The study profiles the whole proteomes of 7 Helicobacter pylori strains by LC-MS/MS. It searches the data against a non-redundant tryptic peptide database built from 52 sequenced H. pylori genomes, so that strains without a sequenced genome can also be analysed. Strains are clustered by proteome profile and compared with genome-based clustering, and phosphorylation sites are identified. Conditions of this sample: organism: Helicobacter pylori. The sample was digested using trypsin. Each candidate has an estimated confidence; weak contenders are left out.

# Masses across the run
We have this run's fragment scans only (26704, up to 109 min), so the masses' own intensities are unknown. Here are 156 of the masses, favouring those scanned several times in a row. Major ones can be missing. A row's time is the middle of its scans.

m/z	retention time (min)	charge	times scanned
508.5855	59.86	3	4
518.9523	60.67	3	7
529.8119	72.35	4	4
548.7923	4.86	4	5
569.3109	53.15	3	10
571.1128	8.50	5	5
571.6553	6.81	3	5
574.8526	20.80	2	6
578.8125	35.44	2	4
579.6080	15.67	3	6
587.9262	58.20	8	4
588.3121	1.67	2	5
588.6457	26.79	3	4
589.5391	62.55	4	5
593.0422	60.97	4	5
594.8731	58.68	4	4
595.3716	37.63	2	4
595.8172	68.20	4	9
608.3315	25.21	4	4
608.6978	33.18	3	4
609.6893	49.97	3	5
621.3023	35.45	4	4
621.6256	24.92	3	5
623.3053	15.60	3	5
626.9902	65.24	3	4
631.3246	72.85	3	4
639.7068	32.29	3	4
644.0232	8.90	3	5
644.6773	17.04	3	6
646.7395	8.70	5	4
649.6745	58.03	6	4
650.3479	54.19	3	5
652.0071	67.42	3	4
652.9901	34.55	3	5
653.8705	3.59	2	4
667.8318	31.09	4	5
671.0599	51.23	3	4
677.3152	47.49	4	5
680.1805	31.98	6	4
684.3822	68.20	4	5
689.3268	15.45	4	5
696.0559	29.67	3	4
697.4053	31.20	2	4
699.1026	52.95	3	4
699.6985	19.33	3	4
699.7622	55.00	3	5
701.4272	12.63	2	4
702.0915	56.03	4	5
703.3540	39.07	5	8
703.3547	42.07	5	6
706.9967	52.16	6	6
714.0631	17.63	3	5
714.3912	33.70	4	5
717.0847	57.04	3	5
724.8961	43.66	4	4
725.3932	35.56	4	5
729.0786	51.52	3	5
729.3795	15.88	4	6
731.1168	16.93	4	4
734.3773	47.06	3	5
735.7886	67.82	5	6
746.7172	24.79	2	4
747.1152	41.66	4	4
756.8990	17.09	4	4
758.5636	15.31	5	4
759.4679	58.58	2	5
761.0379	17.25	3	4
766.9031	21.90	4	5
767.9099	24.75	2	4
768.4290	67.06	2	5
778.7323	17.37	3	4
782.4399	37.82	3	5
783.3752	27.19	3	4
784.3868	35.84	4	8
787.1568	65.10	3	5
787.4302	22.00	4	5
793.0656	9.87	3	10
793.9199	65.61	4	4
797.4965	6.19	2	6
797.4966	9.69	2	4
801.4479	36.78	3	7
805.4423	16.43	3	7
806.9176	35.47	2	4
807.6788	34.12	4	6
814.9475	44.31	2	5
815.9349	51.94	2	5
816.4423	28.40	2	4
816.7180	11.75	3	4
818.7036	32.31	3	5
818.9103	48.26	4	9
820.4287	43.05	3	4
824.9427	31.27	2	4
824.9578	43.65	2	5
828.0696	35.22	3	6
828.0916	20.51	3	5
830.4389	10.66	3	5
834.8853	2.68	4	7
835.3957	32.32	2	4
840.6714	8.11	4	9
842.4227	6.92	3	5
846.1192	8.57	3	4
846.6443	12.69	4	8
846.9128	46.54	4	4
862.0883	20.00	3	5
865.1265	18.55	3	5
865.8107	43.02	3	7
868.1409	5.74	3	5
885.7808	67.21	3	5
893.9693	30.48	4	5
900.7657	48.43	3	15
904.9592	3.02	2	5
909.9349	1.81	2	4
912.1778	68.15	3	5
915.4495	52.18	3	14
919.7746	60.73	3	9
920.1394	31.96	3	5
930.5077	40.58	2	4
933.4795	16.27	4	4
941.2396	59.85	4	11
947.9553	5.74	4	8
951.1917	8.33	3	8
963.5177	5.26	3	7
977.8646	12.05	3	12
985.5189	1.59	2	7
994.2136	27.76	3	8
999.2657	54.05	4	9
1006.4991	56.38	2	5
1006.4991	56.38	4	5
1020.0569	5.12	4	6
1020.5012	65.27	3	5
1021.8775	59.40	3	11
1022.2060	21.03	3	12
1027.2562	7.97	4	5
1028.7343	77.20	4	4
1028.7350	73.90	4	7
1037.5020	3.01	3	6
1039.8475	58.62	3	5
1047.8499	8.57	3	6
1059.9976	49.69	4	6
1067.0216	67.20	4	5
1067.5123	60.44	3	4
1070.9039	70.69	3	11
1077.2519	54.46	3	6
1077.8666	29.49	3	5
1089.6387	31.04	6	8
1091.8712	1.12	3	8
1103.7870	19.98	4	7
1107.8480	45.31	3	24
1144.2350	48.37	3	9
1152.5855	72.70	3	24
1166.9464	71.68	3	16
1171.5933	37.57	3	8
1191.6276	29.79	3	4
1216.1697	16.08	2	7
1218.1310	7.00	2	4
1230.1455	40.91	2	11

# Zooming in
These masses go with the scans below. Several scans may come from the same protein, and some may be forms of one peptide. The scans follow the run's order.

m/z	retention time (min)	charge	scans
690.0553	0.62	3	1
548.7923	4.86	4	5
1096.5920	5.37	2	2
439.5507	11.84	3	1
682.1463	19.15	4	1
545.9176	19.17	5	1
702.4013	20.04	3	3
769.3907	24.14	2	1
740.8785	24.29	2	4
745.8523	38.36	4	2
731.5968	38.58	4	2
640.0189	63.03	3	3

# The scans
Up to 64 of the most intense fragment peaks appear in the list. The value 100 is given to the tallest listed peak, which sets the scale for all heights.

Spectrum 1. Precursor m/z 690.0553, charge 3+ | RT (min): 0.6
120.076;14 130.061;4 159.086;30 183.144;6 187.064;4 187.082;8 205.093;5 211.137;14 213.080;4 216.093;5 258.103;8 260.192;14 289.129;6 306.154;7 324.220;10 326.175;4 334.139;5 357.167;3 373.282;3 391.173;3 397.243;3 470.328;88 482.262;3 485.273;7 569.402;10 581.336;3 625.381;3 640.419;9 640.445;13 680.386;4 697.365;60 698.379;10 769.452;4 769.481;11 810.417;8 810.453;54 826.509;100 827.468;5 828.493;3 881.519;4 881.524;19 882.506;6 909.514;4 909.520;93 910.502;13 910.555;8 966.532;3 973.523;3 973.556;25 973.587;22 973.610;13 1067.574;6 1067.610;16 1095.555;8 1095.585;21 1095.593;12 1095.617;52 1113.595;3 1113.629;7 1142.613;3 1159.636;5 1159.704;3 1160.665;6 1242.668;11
Fragment ions: y2 (260.19) | y3 (373.28) | y4 (470.33) | y5 (569.40) | y6 (640.45) | y7 (769.48) | y8 (826.51) | y9 (973.56) | y10 (1159.64) | b4 (485.27) | b6 (697.37) | b7 (810.45) | b8 (909.51) | b9 (1095.59) | b10 (1242.67) | y10-NH3 (1142.61) | a8 (881.52) | int(FGE) (334.14) | int(WFG) (391.17)
First choice: SQLRPDIVWFGEAVPLLK
Probability: 0.99
Other candidates: none close

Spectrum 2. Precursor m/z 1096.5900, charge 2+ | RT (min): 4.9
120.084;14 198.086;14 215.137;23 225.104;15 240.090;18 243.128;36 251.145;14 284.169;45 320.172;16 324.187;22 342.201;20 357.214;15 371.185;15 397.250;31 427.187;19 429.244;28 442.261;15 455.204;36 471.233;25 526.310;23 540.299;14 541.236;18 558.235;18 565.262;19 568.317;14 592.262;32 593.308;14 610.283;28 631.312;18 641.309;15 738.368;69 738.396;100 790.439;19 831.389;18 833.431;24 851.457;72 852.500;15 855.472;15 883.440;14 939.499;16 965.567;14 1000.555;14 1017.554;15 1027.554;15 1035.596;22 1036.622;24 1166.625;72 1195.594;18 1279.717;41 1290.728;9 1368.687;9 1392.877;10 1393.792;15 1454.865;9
Fragment ions: y2 (284.17) | y3 (397.25) | y6 (738.37) | y7 (851.46) | y9 (1035.60) | y10 (1166.63) | y11 (1279.72) | b3 (342.20) | y9-H2O (1017.55) | b3-H2O (324.19) | a2 (215.14)
First choice: ELVQQSDLIMALLPDELHK
Probability: 0.90
Other candidates: none close

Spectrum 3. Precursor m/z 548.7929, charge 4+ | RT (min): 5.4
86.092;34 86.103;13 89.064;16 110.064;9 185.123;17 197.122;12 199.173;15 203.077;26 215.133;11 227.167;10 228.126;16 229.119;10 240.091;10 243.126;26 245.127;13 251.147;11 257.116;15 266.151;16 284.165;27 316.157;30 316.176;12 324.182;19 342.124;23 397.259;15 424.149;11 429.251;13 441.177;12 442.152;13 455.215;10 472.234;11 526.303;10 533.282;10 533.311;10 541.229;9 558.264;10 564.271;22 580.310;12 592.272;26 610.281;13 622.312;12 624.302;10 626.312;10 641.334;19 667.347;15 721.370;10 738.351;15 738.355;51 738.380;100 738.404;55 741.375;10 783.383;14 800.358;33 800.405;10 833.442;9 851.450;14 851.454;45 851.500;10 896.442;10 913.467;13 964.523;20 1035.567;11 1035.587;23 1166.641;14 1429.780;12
The same neutral mass as scan 2, in a different charge state. Recurring here: scan 2's y3, y6, y7, y9 and y10.
Fragment ions: y3 (397.26) | y4 (526.30) | y5 (641.33) | y6 (738.38) | y7 (851.45) | y9 (1035.59) | y10 (1166.64) | b8 (913.47) | y5-NH3 (624.30) | y6-NH3 (721.37) | y7-H2O (833.44) | b5-H2O (580.31) | b6-H2O (667.35) | b8-NH3 (896.44) | int(LPDE) (455.22) | int(PDELH) (592.27)
First choice: ELVQQSDLIMALLPDELHK
Probability: 0.90
Other candidates: none close

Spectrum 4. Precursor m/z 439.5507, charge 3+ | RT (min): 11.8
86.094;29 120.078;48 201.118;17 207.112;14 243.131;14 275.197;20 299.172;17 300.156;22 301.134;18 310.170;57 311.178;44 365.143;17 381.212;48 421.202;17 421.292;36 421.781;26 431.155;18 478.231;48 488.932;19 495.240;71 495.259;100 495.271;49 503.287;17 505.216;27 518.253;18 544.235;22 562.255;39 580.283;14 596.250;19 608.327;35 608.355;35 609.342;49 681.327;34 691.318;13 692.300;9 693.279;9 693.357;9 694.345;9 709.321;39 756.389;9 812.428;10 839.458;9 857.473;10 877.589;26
Fragment ions: y2 (310.17) | y3 (381.21) | y4 (495.26) | y7 (812.43) | b5 (562.26) | b6 (709.32) | y4-NH3 (478.23) | b5-H2O (544.24) | b6-H2O (691.32) | a6 (681.33) | int(LNA) (299.17) | int(LEG) (300.16) | immonium L/I (86.09) | immonium F (120.08)
First choice: FDLEGFLNAYK
Probability: 0.95
Other candidates: none close

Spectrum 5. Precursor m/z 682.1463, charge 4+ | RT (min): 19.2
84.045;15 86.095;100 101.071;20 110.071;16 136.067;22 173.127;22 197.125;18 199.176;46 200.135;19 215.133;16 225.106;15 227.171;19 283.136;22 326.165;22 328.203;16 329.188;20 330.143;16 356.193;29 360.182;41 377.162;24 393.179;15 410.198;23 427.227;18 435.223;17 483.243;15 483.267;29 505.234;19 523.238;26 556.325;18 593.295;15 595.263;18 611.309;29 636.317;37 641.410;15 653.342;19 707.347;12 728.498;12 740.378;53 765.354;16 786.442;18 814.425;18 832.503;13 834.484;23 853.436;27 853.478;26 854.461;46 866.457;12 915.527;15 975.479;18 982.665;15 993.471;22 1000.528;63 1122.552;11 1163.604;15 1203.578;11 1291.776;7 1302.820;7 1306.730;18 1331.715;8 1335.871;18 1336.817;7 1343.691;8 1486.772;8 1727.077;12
Fragment ions: y4 (483.27) | y6 (740.38) | y7 (853.44) | y7(2+) (427.23) | y8 (1000.53) | y9 (1163.60) | y22(2+) (1306.73) | b12 (1335.87) | y3-NH3 (329.19) | y12-NH3 (1486.77) | int(LQN) (356.19) | immonium E-H2O (84.05) | immonium L/I (86.10) | immonium Q (101.07) | immonium H (110.07)
First choice: ILQNIAKLKSLIINYFIEQHQAK
Probability: 0.90
Other candidates: none close

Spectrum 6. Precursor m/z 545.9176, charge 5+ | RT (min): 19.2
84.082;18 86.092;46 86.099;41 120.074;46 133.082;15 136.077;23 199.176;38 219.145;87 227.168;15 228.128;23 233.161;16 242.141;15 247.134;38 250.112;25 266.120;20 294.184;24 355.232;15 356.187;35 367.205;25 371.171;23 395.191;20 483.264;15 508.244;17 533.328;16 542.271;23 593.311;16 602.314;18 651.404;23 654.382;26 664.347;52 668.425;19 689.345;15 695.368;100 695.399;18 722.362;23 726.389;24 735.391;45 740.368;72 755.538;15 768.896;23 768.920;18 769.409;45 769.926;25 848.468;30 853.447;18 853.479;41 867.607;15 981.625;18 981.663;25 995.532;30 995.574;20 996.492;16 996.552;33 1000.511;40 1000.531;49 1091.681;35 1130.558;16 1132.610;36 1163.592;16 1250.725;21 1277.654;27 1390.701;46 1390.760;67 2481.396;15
Same neutral mass as scan 5, in a different charge state and at about the same time. The peaks in common include that scan's y4, y6, y7, y8 and y9.
Fragment ions: y4 (483.26) | y4(2+) (242.14) | y6 (740.37) | y7 (853.45) | y8 (1000.53) | y9 (1163.59) | y11 (1390.70) | b3 (355.23) | y6-H2O (722.36) | y21-H2O (2481.40) | b10-H2O (1091.68) | immonium K-NH3 (84.08) | immonium L/I (86.10) | immonium Y (136.08)
First choice: ILQNIAKLKSLIINYFIEQHQAK
Probability: 0.90
Other candidates: none close

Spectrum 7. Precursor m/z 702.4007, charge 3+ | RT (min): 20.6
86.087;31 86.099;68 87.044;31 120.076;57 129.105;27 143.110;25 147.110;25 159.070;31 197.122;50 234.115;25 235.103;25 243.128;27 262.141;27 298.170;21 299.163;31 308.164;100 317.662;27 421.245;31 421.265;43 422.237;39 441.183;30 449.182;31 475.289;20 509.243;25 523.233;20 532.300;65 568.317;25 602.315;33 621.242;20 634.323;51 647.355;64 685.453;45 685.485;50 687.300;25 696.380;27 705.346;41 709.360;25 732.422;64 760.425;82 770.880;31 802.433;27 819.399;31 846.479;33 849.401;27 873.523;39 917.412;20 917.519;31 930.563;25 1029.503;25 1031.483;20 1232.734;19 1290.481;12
Fragment ions: none
First choice: none found

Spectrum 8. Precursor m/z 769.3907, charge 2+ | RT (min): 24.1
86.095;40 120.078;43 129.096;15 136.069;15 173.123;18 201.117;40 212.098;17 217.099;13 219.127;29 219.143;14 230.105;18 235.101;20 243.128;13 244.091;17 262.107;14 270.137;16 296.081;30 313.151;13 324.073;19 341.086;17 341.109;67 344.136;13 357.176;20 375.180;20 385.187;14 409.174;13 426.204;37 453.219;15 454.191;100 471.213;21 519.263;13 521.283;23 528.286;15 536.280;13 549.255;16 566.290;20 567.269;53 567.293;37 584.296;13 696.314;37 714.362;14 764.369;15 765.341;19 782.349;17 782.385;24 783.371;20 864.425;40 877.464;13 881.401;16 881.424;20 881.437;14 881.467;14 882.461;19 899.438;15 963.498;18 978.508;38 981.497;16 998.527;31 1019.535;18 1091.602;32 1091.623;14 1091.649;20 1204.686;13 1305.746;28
Fragment ions: b4 (471.21) | b5 (584.30) | b8 (899.44) | b9 (998.53) | b3-NH3 (341.11) | b4-NH3 (454.19) | b5-H2O (566.29) | b5-NH3 (567.27) | b6-NH3 (696.31) | b8-H2O (881.44) | b9-NH3 (981.50) | int(FSSS) (409.17) | immonium L/I (86.10)
First choice: QGD(+57.02)IIESVVFSSSL
Probability: 0.25
Other candidates: (+57.02)-QGDIIESVVFSSSL - 0.05
The doubt is over which residue is modified.

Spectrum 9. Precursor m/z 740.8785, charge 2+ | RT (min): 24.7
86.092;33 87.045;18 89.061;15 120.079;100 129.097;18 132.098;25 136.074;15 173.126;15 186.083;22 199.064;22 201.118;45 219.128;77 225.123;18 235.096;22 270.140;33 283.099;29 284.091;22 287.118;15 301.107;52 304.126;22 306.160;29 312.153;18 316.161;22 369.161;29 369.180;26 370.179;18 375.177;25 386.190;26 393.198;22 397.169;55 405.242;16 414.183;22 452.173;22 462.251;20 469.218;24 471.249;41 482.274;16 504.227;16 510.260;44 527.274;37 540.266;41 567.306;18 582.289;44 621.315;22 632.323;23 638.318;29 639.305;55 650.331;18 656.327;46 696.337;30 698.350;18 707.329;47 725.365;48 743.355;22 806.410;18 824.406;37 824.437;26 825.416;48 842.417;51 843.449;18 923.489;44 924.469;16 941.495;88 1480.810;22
Fragment ions: y3 (306.16) | y4 (393.20) | y5 (540.27) | b5 (527.27) | b6 (656.33) | b7 (743.36) | b8 (842.42) | b9 (941.50) | y6-H2O (621.32) | b3-H2O (283.10) | b3-NH3 (284.09) | b4-NH3 (397.17) | b5-NH3 (510.26) | b6-H2O (638.32) | b6-NH3 (639.31) | b8-H2O (824.41) | b9-H2O (923.49) | b9-NH3 (924.47) | immonium F (120.08)
First choice: QGDIIESVVFSSSL
Probability: 0.99
Other candidates: none close

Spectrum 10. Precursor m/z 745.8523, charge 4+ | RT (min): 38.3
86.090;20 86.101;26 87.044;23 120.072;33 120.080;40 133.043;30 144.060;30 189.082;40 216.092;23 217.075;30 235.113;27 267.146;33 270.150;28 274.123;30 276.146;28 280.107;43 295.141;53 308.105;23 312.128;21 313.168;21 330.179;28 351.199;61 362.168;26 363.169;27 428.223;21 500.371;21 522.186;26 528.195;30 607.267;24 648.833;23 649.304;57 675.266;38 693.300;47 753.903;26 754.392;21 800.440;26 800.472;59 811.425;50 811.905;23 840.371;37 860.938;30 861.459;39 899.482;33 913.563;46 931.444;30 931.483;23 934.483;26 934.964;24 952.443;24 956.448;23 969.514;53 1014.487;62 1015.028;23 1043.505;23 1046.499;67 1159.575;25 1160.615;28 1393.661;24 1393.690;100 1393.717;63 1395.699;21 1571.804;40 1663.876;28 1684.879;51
Fragment ions: y3 (351.20) | y9 (1046.50) | y10 (1159.58) | y11(2+) (648.83) | y12 (1393.69) | y13(2+) (753.90) | y15(2+) (860.94) | y16(2+) (934.48) | y17(2+) (1014.49) | b6-H2O (528.20) | b7-H2O (675.27) | int(SQF) (363.17) | immonium F (120.08) | immonium C(cam) (133.04)
First choice: DTGGSQFFLC(+57.02)FVDLPHLDGEH(+57.02)TVFGK
Probability: 0.25
Other candidates: DTGGSQFFLC(+57.02)FVDLPHLDGE(+57.02)HTVFGK - 0.10; DTGGSQFFLC(+57.02)FVDLPHLD(+57.02)GEHTVFGK - 0.05
The doubt is over which residue is modified.

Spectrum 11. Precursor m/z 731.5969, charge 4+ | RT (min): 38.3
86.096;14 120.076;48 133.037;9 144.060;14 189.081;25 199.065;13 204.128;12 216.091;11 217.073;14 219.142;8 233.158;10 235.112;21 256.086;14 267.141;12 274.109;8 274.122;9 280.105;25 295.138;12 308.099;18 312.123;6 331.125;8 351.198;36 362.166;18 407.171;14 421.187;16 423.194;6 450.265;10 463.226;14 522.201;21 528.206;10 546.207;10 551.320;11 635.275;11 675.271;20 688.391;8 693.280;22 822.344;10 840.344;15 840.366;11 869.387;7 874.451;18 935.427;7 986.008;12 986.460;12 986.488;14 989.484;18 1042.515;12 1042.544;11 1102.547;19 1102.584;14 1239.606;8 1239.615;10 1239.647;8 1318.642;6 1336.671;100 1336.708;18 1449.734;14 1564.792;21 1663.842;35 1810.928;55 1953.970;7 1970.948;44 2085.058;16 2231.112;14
Fragment ions: y3 (351.20) | y4 (450.27) | y5 (551.32) | y6 (688.39) | y8 (874.45) | y9 (989.48) | y10 (1102.55) | y11 (1239.62) | y12 (1336.67) | y13 (1449.73) | y14 (1564.79) | y15 (1663.84) | y16 (1810.93) | y17 (1970.95) | y18(2+) (1042.52) | y19 (2231.11) | b4 (331.13) | b6 (546.21) | b7 (693.28) | b8 (840.34) | y12-H2O (1318.64) | b6-H2O (528.21) | b7-H2O (675.27) | b8-H2O (822.34) | b9-H2O (935.43) | int(LC(+57.02)) (274.12) | int(C(+57.02)FVD) (522.20) | immonium L/I (86.10)
First choice: DTGGSQFFLC(+57.02)FVDLPHLDGEHTVFGK
Probability: 0.99
Other candidates: none close

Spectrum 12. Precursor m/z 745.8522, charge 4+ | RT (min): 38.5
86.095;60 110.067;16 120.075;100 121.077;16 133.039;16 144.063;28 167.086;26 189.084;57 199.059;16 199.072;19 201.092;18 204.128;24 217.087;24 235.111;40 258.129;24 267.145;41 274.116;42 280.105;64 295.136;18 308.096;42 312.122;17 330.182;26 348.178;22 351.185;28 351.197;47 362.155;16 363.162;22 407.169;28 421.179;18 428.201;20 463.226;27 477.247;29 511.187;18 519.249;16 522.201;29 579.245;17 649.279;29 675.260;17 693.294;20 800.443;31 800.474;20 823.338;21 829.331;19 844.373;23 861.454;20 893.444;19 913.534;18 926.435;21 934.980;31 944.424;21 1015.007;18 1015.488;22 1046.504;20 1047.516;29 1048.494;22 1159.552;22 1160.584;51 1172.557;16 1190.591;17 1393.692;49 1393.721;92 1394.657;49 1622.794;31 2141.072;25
Fragment ions: y3 (351.20) | y9 (1046.50) | y10 (1159.55) | y12 (1393.69) | y18 (2141.07) | b2 (217.09) | b7 (693.29) | b22(3+) (844.37) | b24(3+) (926.44) | b2-H2O (199.07) | b7-H2O (675.26) | b8-NH3 (823.34) | a2 (189.08) | int(C(+57.02)FVD) (522.20) | immonium L/I (86.10)
First choice: DTGGSQFFLC(+57.02)FVDLPHLDGEH(+57.02)TVFGK
Probability: 0.20
Other candidates: DTGGSQFFLC(+57.02)FVDLPHLDGE(+57.02)HTVFGK - 0.05; DTGGSQFFLC(+57.02)FVDLPHLD(+57.02)GEHTVFGK - 0.05
The doubt is over which residue is modified.

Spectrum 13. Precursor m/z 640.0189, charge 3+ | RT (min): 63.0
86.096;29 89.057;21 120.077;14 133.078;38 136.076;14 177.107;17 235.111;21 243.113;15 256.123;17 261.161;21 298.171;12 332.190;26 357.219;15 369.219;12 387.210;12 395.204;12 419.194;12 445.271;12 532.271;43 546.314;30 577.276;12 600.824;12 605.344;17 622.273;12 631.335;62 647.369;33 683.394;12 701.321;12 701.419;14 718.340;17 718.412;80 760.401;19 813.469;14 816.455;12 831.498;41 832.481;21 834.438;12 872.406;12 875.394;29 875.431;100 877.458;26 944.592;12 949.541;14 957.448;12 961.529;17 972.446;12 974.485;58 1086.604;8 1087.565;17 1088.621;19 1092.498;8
Fragment ions: y3 (332.19) | y4 (445.27) | y5 (546.31) | y6 (647.37) | y7 (718.41) | y8 (831.50) | y9 (944.59) | b3 (419.19) | b4 (532.27) | b5 (631.34) | b6 (760.40) | b7 (875.43) | b8 (974.49) | b9 (1087.57) | y8-H2O (813.47) | immonium L/I (86.10) | immonium Y (136.08)
First choice: (+57.02)-TPYLVEDVIIATTLANK
Probability: 0.70
Other candidates: none close

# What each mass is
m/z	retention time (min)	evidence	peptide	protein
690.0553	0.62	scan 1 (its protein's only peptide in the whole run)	SQLRPDIVWFGEAVPLLK	cobB (rests on one peptide)
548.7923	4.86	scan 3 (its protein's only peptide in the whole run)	ELVQQSDLIMALLPDELHK	a variant or close relative of ilvC (rests on one peptide)
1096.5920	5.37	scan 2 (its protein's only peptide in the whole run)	ELVQQSDLIMALLPDELHK	a variant or close relative of ilvC (rests on one peptide)
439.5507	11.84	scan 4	FDLEGFLNAYK	rsfS
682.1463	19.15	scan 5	ILQNIAKLKSLIINYFIEQHQAK	site-specific DNA-methyltransferase (adenine-specific) (A0AAE7APY2)
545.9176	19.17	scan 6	ILQNIAKLKSLIINYFIEQHQAK	site-specific DNA-methyltransferase (adenine-specific) (A0AAE7APY2)
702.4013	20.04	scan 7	not assigned	-
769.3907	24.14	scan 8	QGD(+57.02)IIESVVFSSSL (only a guess)	Peptidyl-prolyl cis-trans isomerase (A0A221J901), if the peptide is right
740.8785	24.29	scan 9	QGDIIESVVFSSSL	Peptidyl-prolyl cis-trans isomerase (A0A221J901)
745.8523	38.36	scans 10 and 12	DTGGSQFFLC(+57.02)FVDLPHLDGEH(+57.02)TVFGK (only a guess)	Peptidyl-prolyl cis-trans isomerase (A0A221J901), if the peptide is right
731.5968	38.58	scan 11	DTGGSQFFLC(+57.02)FVDLPHLDGEHTVFGK	Peptidyl-prolyl cis-trans isomerase (A0A221J901)
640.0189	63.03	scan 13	(+57.02)-TPYLVEDVIIATTLANK (uncertain)	rsfS, if the peptide is right

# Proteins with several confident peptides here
- Scans 9 and 11: 2 peptides of Peptidyl-prolyl cis-trans isomerase (F7218_03255, A0A221J901). These scans cover residues 110-135 and 150-163 of its 163 residues. Scans 8, 10 and 12 may belong here too.